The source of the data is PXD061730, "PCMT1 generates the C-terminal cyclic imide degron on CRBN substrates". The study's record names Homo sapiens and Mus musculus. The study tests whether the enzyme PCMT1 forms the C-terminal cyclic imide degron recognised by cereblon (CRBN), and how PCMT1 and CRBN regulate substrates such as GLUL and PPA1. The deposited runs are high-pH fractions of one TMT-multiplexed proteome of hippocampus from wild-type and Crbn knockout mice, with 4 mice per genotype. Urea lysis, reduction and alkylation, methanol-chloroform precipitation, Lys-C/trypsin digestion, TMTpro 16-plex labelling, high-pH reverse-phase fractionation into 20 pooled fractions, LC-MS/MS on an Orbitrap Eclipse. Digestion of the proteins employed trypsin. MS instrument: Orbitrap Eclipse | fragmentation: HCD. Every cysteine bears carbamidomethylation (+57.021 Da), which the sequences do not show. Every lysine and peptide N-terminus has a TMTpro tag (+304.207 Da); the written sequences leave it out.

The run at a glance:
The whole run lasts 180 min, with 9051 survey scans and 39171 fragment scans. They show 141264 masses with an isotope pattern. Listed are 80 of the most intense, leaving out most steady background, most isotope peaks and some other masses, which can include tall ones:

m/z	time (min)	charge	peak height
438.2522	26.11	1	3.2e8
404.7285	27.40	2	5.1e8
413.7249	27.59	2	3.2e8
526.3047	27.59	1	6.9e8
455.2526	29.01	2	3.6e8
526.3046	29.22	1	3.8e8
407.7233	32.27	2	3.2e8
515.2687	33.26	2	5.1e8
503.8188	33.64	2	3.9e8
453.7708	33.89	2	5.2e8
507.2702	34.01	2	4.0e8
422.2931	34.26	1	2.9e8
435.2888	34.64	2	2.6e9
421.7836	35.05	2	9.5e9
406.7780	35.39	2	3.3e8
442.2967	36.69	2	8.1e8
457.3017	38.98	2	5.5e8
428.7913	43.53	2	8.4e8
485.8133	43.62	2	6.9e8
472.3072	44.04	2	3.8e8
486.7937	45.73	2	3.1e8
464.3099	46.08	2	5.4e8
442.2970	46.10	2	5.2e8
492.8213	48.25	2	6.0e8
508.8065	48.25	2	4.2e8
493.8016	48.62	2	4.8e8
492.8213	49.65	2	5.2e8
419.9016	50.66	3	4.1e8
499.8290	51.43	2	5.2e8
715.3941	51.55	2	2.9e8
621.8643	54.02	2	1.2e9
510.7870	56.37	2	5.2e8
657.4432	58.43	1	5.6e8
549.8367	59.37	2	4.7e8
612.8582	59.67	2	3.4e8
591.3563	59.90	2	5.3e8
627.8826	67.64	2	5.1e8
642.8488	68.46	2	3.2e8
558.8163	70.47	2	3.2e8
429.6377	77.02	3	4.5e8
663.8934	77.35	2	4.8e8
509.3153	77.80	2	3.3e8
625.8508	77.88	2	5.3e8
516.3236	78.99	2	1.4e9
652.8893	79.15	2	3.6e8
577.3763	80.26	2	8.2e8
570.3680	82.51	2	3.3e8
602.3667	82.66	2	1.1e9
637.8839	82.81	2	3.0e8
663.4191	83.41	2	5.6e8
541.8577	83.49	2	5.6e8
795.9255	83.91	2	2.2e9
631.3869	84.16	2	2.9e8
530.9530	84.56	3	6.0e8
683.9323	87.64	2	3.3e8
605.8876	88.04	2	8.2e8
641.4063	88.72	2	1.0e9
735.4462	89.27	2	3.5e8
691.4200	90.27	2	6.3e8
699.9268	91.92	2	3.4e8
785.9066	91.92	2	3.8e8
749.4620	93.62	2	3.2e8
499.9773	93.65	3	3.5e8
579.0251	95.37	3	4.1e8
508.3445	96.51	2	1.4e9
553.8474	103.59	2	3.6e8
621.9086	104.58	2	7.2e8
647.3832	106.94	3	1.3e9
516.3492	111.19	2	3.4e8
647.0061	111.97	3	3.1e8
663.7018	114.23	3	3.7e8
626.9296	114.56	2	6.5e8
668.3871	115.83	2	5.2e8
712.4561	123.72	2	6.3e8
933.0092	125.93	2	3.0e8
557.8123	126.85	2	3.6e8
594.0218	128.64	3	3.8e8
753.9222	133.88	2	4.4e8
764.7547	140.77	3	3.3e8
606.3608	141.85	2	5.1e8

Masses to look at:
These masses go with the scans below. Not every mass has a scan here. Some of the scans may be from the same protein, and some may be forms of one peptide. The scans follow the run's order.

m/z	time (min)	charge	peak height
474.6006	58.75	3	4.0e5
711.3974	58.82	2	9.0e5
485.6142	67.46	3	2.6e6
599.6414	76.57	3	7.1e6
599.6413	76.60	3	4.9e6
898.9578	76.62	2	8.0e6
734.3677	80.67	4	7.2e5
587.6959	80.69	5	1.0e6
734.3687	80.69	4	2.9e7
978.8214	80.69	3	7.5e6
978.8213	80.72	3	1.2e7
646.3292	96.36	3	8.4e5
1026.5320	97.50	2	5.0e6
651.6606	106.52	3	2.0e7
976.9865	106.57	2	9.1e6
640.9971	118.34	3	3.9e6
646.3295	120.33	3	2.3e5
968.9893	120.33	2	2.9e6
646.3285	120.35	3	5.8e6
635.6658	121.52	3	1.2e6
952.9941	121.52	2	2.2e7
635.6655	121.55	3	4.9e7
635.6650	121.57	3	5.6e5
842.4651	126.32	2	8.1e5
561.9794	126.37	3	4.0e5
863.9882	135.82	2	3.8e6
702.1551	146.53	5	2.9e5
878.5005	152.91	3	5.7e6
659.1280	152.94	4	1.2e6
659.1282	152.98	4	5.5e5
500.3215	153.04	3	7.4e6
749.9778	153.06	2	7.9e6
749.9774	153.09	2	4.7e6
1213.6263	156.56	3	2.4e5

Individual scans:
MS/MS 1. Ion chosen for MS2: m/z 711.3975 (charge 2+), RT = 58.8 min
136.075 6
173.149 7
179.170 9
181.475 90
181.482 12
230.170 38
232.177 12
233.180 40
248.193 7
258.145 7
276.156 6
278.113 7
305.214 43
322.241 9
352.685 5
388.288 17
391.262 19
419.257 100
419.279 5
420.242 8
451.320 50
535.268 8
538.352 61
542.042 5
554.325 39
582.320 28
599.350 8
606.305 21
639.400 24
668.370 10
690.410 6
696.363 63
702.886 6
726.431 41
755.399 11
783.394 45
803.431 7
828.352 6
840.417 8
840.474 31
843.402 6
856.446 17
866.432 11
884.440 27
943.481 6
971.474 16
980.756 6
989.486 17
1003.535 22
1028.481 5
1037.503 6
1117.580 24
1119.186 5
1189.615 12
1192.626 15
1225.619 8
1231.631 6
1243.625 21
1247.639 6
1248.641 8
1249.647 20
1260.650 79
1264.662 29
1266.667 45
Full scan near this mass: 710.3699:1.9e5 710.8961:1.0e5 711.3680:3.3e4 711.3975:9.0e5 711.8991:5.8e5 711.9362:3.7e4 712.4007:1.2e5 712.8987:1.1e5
Assigned peaks: 136.075 Imm-Y, 278.113 internal YN, 305.214 intact tag, 391.262 a(1), 419.257 b(1), 451.320 y(1), 538.352 y(2), 554.325 a(2), 582.320 b(2), 639.400 y(3), 668.370 a(3), 696.363 b(3), 702.886 precursor-17(2+), 726.431 y(4), 755.399 a(4), 783.394 b(4), 840.474 y(5), 856.446 a(5), 866.432 b(5)-18, 884.440 b(5), 943.481 a(6), 971.474 b(6), 1003.535 y(6)
Assignment: NYNSTSK (near certain, 99%)

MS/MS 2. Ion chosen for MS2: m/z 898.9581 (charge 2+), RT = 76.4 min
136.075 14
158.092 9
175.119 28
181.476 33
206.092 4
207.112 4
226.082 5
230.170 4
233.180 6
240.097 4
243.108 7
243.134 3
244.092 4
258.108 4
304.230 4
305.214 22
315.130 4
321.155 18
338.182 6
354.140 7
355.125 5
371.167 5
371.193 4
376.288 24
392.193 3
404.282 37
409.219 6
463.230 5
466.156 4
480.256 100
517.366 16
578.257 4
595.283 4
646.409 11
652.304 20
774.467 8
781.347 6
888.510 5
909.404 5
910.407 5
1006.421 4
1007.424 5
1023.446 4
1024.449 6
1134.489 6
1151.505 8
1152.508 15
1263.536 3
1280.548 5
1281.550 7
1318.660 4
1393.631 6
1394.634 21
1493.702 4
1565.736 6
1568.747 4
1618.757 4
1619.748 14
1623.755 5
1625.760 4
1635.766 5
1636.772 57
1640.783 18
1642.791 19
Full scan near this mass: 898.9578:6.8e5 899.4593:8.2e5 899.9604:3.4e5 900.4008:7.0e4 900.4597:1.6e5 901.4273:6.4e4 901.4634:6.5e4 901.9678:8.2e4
Assigned peaks: 136.075 Imm-Y, 158.092 y(1)-17, 175.119 y(1), 240.097 internal EQ-18, 243.108 internal QN, 243.134 internal LE, 244.092 internal GDA, 258.108 internal EQ, 305.214 intact tag, 315.130 internal QEG, 321.155 y(2)-17, 338.182 y(2), 371.167 internal QNQ, 371.193 internal LEQ, 376.288 a(1), 392.193 y(3)-17, 404.282 b(1), 409.219 y(3), 463.230 y(4)-17, 480.256 y(4), 517.366 b(2), 578.257 y(5)-17, 595.283 y(5), 646.409 b(3), 652.304 y(6), 774.467 b(4), 781.347 y(7), 888.510 b(5), 909.404 y(8), 910.407 y(8) M+1, 1006.421 y(9)-17, 1007.424 y(9)-17 M+1, 1023.446 y(9), 1134.489 y(10)-17, 1151.505 y(10), 1280.548 y(11), 1281.550 y(11) M+1, 1393.631 y(12)
Assignment: VLEQNQEGDAAYR (near certain, 99%)

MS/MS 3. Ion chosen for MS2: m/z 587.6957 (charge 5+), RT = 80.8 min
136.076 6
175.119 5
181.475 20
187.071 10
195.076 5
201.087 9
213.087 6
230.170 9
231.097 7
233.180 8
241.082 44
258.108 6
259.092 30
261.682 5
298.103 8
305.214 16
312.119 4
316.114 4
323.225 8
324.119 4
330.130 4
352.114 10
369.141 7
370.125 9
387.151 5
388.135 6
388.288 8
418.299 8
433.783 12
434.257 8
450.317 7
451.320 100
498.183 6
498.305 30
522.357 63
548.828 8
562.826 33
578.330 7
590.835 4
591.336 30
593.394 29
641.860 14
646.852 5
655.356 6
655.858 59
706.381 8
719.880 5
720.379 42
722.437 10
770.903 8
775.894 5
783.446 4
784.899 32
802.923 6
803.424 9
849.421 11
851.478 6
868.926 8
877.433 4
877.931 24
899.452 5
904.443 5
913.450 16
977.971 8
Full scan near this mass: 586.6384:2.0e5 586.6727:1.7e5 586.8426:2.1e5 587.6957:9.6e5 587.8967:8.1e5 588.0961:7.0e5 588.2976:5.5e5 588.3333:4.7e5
Assigned peaks: 187.071 internal EG, 201.087 internal AE, 231.097 internal EE-28, 241.082 internal EE-18, 258.108 internal EGA, 259.092 internal EE, 261.682 y(2)(2+), 298.103 internal EEG-18, 305.214 intact tag, 312.119 internal AEE-18, 316.114 internal EEG, 330.130 internal AEE, 370.125 internal EEE-18, 387.151 internal EEGA, 388.135 internal EEE, 433.783 b(2)(2+), 434.257 b(1), 451.320 y(1), 498.305 b(3)(2+), 522.357 y(2), 562.826 b(4)(2+), 591.336 b(5)(2+), 593.394 y(3), 646.852 b(6)-18(2+), 655.858 b(6)(2+), 720.379 b(7)(2+), 722.437 y(4), 775.894 b(8)-18(2+), 784.899 b(8)(2+), 849.421 b(9)(2+), 851.478 y(5), 868.926 b(10)-18(2+), 877.931 b(10)(2+), 904.443 b(11)-18(2+), 913.450 b(11)(2+), 977.971 b(12)(2+)
Assignment: EKEEGEEEEGAEEEEAAK (near certain, 99%)

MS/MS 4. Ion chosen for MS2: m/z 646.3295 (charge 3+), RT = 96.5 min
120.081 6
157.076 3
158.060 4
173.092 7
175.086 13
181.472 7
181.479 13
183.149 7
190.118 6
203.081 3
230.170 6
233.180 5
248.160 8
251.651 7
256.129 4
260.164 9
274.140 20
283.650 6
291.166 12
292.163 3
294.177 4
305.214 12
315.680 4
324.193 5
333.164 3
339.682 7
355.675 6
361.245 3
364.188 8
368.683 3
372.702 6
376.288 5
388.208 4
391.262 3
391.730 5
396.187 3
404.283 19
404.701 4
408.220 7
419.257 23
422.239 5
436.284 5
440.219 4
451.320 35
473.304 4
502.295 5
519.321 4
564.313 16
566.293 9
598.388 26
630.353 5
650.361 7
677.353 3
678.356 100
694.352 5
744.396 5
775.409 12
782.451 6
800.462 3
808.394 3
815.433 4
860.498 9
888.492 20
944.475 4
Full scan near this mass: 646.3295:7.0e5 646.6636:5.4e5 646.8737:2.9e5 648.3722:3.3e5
Assigned peaks: 120.081 Imm-F, 305.214 intact tag, 391.262 a(1), 419.257 b(1), 451.320 y(1), 502.295 b(2)-64, 566.293 b(2), 598.388 y(2), 630.353 b(3)-64, 694.352 b(3), 744.396 b(4)-64, 782.451 y(3)-18, 800.462 y(3), 808.394 b(4), 815.433 b(5)-64, 944.475 b(6)-64
Assignment: NM(ox)QNAEEW(ox)FK (very likely, 90%)

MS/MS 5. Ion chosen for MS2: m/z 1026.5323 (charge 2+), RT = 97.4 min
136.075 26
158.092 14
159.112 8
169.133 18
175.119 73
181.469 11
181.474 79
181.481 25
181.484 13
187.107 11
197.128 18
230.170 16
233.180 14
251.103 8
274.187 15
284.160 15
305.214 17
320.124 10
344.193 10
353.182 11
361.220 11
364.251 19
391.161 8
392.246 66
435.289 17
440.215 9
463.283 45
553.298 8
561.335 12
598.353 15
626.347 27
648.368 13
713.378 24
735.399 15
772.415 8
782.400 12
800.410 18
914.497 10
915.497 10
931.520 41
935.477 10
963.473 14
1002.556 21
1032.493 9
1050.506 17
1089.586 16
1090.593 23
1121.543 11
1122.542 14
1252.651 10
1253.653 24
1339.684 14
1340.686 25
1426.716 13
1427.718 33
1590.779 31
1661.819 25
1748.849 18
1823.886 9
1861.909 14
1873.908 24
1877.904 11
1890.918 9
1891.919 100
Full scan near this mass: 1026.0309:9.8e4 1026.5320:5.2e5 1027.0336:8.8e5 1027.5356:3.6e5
Assigned peaks: 136.075 Imm-Y, 158.092 y(1)-17, 159.112 internal VS-28, 169.133 internal PV-28, 175.119 y(1), 187.107 internal VS, 197.128 internal PV, 251.103 internal YS, 274.187 y(2), 284.160 internal PVS, 305.214 intact tag, 344.193 y(3)-17, 361.220 y(3), 364.251 a(1), 392.246 b(1), 435.289 a(2), 463.283 b(2), 561.335 y(5), 598.353 a(3), 626.347 b(3), 648.368 y(6), 713.378 b(4), 735.399 y(7), 772.415 a(5), 782.400 b(5)-18, 800.410 b(5), 914.497 y(9)-17, 915.497 y(9)-17 M+1, 931.520 y(9), 935.477 a(6), 963.473 b(6), 1002.556 y(10), 1032.493 b(7)-18, 1050.506 b(7), 1089.586 y(11), 1121.543 b(8), 1122.542 b(8) M+1, 1252.651 y(12), 1339.684 y(13), 1426.716 y(14)
Assignment: SAYSSYSAPVSSSLSVR (near certain, 99%)

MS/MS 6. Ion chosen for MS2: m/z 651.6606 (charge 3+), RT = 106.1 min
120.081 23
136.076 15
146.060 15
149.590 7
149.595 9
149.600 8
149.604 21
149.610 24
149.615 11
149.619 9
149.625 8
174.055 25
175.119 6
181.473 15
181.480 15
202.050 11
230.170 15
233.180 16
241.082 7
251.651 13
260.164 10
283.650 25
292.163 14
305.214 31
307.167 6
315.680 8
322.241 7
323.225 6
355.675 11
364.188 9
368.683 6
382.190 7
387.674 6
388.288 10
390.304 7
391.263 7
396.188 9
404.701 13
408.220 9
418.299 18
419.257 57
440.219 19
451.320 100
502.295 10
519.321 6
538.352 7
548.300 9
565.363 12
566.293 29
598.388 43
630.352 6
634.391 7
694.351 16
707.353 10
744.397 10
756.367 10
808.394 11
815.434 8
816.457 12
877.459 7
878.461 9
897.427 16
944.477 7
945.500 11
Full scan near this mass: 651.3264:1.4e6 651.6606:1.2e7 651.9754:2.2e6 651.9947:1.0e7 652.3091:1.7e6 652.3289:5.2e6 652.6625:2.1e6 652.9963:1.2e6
Compared with scan 4, this peptide measures about 15.99 Da heavier. Shared peaks include that scan's b(1), b(2), b(3), b(4), y(1) and y(2). Moved by the same mass: that scan's y(3) to 816.457.
Assigned peaks: 120.081 Imm-F, 305.214 intact tag, 391.263 a(1), 419.257 b(1), 451.320 y(1), 502.295 b(2)-64, 566.293 b(2), 598.388 y(2), 630.352 b(3)-64, 694.351 b(3), 744.397 b(4)-64, 808.394 b(4), 815.434 b(5)-64, 816.457 y(3), 944.477 b(6)-64, 945.500 y(4)
Assignment: NM(ox)QNAEEW(diox)FK (very likely, 90%)

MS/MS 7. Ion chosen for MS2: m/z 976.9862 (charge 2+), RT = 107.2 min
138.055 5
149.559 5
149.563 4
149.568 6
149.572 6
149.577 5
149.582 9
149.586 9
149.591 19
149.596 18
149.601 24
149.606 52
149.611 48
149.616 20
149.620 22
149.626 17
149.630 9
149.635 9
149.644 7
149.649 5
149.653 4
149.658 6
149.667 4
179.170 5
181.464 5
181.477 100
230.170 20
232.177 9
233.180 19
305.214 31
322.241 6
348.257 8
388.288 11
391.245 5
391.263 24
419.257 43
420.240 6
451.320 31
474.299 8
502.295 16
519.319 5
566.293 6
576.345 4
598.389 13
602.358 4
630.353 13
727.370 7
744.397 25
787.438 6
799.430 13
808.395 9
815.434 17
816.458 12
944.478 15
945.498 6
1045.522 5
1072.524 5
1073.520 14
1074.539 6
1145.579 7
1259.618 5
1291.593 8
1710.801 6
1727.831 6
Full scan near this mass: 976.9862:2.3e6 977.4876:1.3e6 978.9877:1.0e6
The same neutral mass as scan 6, at another charge. Shared peaks include that scan's b(1), b(2), b(4), y(1), y(2), y(3) and y(4).
Assigned peaks: 305.214 intact tag, 391.263 a(1), 419.257 b(1), 451.320 y(1), 502.295 b(2)-64, 566.293 b(2), 598.389 y(2), 630.353 b(3)-64, 744.397 b(4)-64, 799.430 y(3)-17, 808.395 b(4), 815.434 b(5)-64, 816.458 y(3), 944.478 b(6)-64, 945.498 y(4), 1073.520 b(7)-64, 1074.539 y(5), 1145.579 y(6), 1259.618 y(7), 1291.593 b(8)-64
Assignment: NM(ox)QNAEEW(diox)FK (very likely, 90%)

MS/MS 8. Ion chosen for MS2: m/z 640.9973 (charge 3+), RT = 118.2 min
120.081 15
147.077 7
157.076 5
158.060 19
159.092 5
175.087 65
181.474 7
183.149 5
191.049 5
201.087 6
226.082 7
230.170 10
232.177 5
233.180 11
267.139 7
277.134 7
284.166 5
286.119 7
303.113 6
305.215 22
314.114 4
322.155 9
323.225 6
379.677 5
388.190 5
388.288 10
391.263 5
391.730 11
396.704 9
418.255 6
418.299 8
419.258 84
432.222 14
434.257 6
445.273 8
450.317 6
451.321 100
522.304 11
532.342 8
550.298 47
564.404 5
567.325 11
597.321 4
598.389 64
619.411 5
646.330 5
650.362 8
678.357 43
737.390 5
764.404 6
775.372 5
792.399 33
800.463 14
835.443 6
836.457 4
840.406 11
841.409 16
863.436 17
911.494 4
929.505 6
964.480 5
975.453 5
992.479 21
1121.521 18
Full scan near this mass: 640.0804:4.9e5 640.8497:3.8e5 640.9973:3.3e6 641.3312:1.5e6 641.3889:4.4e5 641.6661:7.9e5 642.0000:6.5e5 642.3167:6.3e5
Compared with scan 4, the neutral mass is about 16.00 Da lighter. Recurring here: scan 4's b(1), y(1), y(2) and y(3). Shifted by that mass: that scan's b(2) to 550.298, b(3) to 678.357, b(4) to 792.399.
Assigned peaks: 120.081 Imm-F, 159.092 Imm-W, 201.087 internal AE, 305.215 intact tag, 391.263 a(1), 419.258 b(1), 451.321 y(1), 522.304 a(2), 550.298 b(2), 598.389 y(2), 650.362 a(3), 678.357 b(3), 764.404 a(4), 775.372 b(4)-17, 792.399 b(4), 800.463 y(3), 835.443 a(5), 863.436 b(5), 911.494 y(4)-18, 929.505 y(4), 964.480 a(6), 975.453 b(6)-17, 992.479 b(6), 1121.521 b(7)
Assignment: NMQNAEEW(ox)FK (very likely, 90%)

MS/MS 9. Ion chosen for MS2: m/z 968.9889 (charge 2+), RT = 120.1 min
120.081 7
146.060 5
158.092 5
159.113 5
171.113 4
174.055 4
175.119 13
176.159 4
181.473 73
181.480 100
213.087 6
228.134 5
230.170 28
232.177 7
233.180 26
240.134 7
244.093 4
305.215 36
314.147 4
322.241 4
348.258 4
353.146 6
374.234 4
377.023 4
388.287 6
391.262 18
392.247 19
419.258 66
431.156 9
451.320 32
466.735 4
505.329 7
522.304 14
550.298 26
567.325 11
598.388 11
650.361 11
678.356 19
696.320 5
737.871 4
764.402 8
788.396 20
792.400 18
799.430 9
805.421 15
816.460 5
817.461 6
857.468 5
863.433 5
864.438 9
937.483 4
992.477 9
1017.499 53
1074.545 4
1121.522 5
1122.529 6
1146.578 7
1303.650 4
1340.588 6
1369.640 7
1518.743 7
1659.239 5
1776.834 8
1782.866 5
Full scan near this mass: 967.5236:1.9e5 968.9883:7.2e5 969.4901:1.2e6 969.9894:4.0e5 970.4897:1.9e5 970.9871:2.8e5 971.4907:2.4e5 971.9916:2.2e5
Compared with scan 7, the neutral mass is about 15.99 Da lighter. The peaks in common include that scan's b(1), y(1), y(2), y(3) and y(5). Shifted by that mass: that scan's b(2) to 550.298, b(4) to 792.400.
Assigned peaks: 120.081 Imm-F, 305.215 intact tag, 314.147 internal QNA, 391.262 a(1), 419.258 b(1), 451.320 y(1), 522.304 a(2), 550.298 b(2), 598.388 y(2), 650.361 a(3), 678.356 b(3), 764.402 a(4), 792.400 b(4), 799.430 y(3)-17, 816.460 y(3), 863.433 b(5), 992.477 b(6), 1074.545 y(5), 1121.522 b(7), 1122.529 b(7) M+1
Assignment: NMQNAEEW(diox)FK (very likely, 90%)

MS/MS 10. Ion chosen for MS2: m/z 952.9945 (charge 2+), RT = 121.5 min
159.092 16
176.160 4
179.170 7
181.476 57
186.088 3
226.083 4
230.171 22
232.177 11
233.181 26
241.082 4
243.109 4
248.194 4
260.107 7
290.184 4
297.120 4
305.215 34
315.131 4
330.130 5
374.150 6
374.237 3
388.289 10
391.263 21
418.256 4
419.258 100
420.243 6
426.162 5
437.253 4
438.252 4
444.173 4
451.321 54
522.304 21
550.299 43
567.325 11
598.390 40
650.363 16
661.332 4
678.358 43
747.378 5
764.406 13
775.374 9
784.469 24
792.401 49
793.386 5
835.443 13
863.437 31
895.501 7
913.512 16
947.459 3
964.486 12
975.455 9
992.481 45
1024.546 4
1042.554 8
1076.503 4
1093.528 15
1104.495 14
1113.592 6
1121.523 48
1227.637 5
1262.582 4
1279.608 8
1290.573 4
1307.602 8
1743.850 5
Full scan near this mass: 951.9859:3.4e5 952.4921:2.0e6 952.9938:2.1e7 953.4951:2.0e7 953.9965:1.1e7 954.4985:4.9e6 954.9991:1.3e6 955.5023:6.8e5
Compared with scan 8, this peptide measures about 16.00 Da lighter. Shared peaks include that scan's b(2), b(3), b(4), b(5), b(6), b(7), y(1) and y(2). Shifted by that mass: that scan's y(3) to 784.469, y(4) to 913.512.
Assigned peaks: 159.092 Imm-W, 186.088 internal NA, 243.109 internal QN, 260.107 internal MQ, 297.120 internal NAE-18, 305.215 intact tag, 315.131 internal NAE, 330.130 internal AEE, 374.150 internal MQN, 391.263 a(1), 419.258 b(1), 444.173 internal NAEE, 451.321 y(1), 522.304 a(2), 550.299 b(2), 598.390 y(2), 650.363 a(3), 661.332 b(3)-17, 678.358 b(3), 764.406 a(4), 775.374 b(4)-17, 784.469 y(3), 792.401 b(4), 835.443 a(5), 863.437 b(5), 895.501 y(4)-18, 913.512 y(4), 964.486 a(6), 975.455 b(6)-17, 992.481 b(6), 1024.546 y(5)-18, 1042.554 y(5), 1093.528 a(7), 1104.495 b(7)-17, 1113.592 y(6), 1121.523 b(7), 1227.637 y(7), 1279.608 a(8), 1290.573 b(8)-17, 1307.602 b(8)
Assignment: NMQNAEEWFK (near certain, 99%)

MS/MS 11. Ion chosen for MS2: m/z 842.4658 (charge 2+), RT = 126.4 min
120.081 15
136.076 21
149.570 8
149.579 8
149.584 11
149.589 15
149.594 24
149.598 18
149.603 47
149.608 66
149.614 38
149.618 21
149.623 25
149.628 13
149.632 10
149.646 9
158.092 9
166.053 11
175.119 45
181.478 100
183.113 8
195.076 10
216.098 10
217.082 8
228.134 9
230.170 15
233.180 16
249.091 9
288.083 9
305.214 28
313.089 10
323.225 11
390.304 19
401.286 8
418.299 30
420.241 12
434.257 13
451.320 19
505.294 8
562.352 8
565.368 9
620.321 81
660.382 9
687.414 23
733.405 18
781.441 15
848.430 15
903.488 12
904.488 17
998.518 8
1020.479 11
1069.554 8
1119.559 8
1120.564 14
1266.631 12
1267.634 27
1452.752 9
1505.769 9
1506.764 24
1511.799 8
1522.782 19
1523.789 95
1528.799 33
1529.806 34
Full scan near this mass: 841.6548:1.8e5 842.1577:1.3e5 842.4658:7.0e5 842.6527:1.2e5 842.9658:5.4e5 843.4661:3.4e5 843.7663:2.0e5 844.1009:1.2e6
Assigned peaks: 120.081 Imm-F, 158.092 y(1)-17, 175.119 y(1), 305.214 intact tag, 390.304 a(1), 401.286 y(3), 418.299 b(1), 565.368 b(2), 687.414 y(6), 781.441 b(4), 903.488 y(8), 1119.559 y(10), 1266.631 y(11)
Assignment: LFSESEASQILR (near certain, 99%)

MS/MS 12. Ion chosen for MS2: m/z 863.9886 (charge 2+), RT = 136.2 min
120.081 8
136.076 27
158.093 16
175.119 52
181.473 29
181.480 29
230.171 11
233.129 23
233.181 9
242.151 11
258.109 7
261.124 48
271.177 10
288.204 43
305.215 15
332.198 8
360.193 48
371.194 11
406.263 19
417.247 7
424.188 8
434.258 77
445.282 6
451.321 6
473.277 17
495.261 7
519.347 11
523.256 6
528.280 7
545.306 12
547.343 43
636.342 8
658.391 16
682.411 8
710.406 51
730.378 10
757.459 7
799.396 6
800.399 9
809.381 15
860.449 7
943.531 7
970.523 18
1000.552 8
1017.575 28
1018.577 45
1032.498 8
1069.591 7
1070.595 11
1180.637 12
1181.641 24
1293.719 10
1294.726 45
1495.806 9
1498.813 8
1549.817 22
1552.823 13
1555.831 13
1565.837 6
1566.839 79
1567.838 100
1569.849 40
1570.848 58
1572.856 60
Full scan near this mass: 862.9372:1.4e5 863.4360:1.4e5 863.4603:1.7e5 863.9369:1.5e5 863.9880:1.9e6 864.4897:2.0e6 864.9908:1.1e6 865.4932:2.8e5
Assigned peaks: 136.076 Imm-Y, 158.093 y(1)-17, 175.119 y(1), 271.177 y(2)-17, 288.204 y(2), 305.215 intact tag, 360.193 internal PYV, 371.194 internal IQE, 406.263 a(1), 417.247 y(3), 424.188 internal YPY, 434.258 b(1), 473.277 internal PYVI, 519.347 a(2), 523.256 internal YPYV, 528.280 y(4)-17, 545.306 y(4), 547.343 b(2), 658.391 y(5), 682.411 a(3), 710.406 b(3), 730.378 internal PYVIQE, 757.459 y(6), 970.523 b(5), 1000.552 y(8)-17, 1017.575 y(8), 1069.591 b(6), 1180.637 y(9), 1293.719 y(10)
Assignment: EIYPYVIQELR (near certain, 99%)

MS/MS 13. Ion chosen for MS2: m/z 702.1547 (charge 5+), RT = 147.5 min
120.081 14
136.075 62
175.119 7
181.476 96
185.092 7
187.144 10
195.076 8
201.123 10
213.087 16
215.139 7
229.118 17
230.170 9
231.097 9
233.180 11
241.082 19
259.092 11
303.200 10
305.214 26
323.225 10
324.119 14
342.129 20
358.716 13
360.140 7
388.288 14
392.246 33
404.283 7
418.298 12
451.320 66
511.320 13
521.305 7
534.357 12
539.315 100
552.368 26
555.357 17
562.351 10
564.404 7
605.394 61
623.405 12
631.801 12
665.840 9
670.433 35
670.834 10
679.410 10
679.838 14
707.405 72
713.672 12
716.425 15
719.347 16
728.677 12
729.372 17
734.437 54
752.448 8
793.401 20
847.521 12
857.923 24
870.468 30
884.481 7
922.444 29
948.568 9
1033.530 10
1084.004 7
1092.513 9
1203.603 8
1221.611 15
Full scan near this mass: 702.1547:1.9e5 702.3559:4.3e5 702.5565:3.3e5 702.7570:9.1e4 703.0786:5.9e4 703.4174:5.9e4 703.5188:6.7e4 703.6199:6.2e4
Assigned peaks: nothing assigned
Assignment: unassigned

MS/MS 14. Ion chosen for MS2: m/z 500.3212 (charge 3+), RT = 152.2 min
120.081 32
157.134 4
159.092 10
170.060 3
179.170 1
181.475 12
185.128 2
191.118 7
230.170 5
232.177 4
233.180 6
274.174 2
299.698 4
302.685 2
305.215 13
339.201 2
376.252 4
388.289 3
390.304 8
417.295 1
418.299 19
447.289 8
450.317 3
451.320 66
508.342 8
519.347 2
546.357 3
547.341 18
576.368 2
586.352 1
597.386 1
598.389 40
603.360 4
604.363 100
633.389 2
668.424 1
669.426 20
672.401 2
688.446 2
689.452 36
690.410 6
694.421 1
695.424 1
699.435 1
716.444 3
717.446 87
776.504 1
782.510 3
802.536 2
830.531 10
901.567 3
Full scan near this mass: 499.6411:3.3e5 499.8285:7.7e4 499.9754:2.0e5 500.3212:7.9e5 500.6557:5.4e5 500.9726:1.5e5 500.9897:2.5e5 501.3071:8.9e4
Assigned peaks: 120.081 Imm-F, 157.134 internal LA-28, 185.128 internal LA, 299.698 y(2)(2+), 305.215 intact tag, 390.304 a(1), 418.299 b(1), 451.320 y(1), 519.347 a(2), 547.341 b(2), 576.368 a(3), 586.352 b(3)-18, 598.389 y(2), 604.363 b(3), 669.426 y(3), 689.452 a(4), 699.435 b(4)-18, 717.446 b(4), 782.510 y(4), 802.536 a(5), 830.531 b(5), 901.567 b(6)
Assignment: LEGLLAFK (near certain, 99%)

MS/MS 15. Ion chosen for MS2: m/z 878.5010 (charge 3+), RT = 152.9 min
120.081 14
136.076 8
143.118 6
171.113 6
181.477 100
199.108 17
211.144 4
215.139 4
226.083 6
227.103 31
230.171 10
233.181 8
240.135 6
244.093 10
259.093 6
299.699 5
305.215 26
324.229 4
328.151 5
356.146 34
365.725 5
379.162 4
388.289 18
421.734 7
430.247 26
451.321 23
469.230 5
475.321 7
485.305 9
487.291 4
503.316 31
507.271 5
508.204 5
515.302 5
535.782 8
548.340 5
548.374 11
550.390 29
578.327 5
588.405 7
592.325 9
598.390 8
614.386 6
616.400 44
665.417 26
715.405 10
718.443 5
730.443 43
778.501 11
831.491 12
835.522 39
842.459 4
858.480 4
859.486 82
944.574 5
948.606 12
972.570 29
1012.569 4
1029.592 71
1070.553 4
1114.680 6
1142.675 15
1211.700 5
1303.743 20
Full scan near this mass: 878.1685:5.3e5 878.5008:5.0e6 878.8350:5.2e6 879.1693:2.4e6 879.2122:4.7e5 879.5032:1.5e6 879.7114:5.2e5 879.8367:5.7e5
Assigned peaks: 143.118 internal LG-28, 171.113 internal LG, 199.108 internal TP, 215.139 internal TL, 226.083 internal NE-18, 227.103 internal PE, 244.093 internal NE, 259.093 internal EE, 305.215 intact tag, 328.151 internal TPE, 356.146 internal PEE, 469.230 internal PEEL, 475.321 a(2), 485.305 b(2)-18, 503.316 b(2), 548.340 internal DK, 550.390 y(2), 588.405 a(3), 598.390 b(3)-18, 616.400 b(3), 665.417 y(3), 718.443 internal GLDK, 730.443 b(4), 778.501 y(4), 831.491 a(5), 835.522 y(5), 842.459 b(5)-17, 859.486 b(5), 944.574 a(6), 948.606 y(6), 972.570 b(6), 1012.569 b(7)-17, 1029.592 b(7), 1114.680 a(8), 1142.675 b(8), 1211.700 b(9)-18, 1303.743 y(9)
Assignment: PTLNELGISTPEELGLDKV (near certain, 99%)

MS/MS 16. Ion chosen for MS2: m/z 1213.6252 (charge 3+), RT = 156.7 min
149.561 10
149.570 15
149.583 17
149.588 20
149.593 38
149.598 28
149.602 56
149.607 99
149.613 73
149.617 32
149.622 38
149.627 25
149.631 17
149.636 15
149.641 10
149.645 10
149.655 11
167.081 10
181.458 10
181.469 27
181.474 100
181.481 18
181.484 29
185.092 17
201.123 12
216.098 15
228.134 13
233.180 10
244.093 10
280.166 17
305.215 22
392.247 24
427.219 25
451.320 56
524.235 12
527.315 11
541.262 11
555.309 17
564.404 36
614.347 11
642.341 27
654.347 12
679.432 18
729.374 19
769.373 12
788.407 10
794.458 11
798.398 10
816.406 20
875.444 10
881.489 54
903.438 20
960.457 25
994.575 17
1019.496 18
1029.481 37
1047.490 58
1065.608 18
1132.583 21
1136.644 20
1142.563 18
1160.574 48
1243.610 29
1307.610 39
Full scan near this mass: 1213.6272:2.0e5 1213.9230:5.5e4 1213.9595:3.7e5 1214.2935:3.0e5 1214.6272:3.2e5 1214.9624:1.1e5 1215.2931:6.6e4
Assigned peaks: 305.215 intact tag, 392.247 b(1), 427.219 internal PSLE, 451.320 y(1), 527.315 a(2), 541.262 internal PSLEN, 555.309 b(2), 564.404 y(2), 614.347 a(3), 642.341 b(3), 654.347 internal PSLENL, 679.432 y(3), 729.374 b(4), 788.407 a(5), 794.458 y(4), 798.398 b(5)-18, 816.406 b(5), 875.444 a(6), 881.489 y(5), 903.438 b(6), 960.457 b(7), 994.575 y(6), 1019.496 a(8), 1029.481 b(8)-18, 1047.490 b(8), 1065.608 y(7), 1132.583 a(9), 1136.644 y(8), 1142.563 b(9)-18, 1160.574 b(9), 1243.610 b(10)-64, 1307.610 b(10)
Assignment: SYSSSSGSLM(ox)PSLENLDLSQVAAISN(deam)DLK (near certain, 98%)

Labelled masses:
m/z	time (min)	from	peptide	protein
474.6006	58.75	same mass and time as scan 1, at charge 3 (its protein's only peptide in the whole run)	NYNSTSK	Anapc4 (rests on one peptide)
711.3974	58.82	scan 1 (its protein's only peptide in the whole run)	NYNSTSK	Anapc4 (rests on one peptide)
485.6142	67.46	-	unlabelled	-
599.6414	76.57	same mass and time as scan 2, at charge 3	VLEQNQEGDAAYR	Auh
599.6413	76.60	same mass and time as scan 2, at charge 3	VLEQNQEGDAAYR	Auh
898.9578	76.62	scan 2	VLEQNQEGDAAYR	Auh
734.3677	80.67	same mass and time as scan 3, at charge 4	EKEEGEEEEGAEEEEAAK	Nefl
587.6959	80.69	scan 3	EKEEGEEEEGAEEEEAAK	Nefl
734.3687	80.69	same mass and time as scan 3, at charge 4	EKEEGEEEEGAEEEEAAK	Nefl
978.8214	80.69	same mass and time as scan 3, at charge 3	EKEEGEEEEGAEEEEAAK	Nefl
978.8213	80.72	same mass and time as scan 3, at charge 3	EKEEGEEEEGAEEEEAAK	Nefl
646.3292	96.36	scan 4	NM(ox)QNAEEW(ox)FK	Nefl
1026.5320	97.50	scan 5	SAYSSYSAPVSSSLSVR	Nefl
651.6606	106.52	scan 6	NM(ox)QNAEEW(diox)FK	Nefl
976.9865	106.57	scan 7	NM(ox)QNAEEW(diox)FK	Nefl
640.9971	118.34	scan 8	NMQNAEEW(ox)FK	Nefl
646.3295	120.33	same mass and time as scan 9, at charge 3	NMQNAEEW(diox)FK	Nefl
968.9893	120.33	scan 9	NMQNAEEW(diox)FK	Nefl
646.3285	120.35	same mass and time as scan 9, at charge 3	NMQNAEEW(diox)FK	Nefl
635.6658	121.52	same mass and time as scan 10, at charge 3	NMQNAEEWFK	Nefl
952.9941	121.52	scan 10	NMQNAEEWFK	Nefl
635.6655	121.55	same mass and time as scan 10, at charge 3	NMQNAEEWFK	Nefl
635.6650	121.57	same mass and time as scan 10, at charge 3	NMQNAEEWFK	Nefl
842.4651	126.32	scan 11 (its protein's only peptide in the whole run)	LFSESEASQILR	Rps6ka4 (rests on one peptide)
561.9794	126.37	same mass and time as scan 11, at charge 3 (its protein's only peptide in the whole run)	LFSESEASQILR	Rps6ka4 (rests on one peptide)
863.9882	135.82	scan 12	EIYPYVIQELR	Cox5a
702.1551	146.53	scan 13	unlabelled	-
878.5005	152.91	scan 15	PTLNELGISTPEELGLDKV	Cox5a
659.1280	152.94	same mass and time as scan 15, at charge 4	PTLNELGISTPEELGLDKV	Cox5a
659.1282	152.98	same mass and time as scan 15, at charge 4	PTLNELGISTPEELGLDKV	Cox5a
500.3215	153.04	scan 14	LEGLLAFK	Auh
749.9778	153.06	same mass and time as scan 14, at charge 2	LEGLLAFK	Auh
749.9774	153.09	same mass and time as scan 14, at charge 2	LEGLLAFK	Auh
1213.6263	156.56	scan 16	SYSSSSGSLM(ox)PSLENLDLSQVAAISN(deam)DLK	Nefl

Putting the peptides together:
- Scans 2 and 14: 2 peptides of Methylglutaconyl-CoA hydratase, mitochondrial (Auh, Q9JLZ3). These scans cover residues 232-244 and 297-304 of its 314 residues.
- Scans 3, 4, 5, 6, 7, 8, 9, 10 and 16: 4 peptides of Neurofilament light polypeptide (Nefl, P08551). These scans cover residues 38-54, 56-84, 273-282 and 483-500 of its 543 residues.
- Scans 12 and 15: 2 peptides of Cytochrome c oxidase subunit 5A, mitochondrial (Cox5a, P12787). These scans cover residues 117-146 of its 146 residues.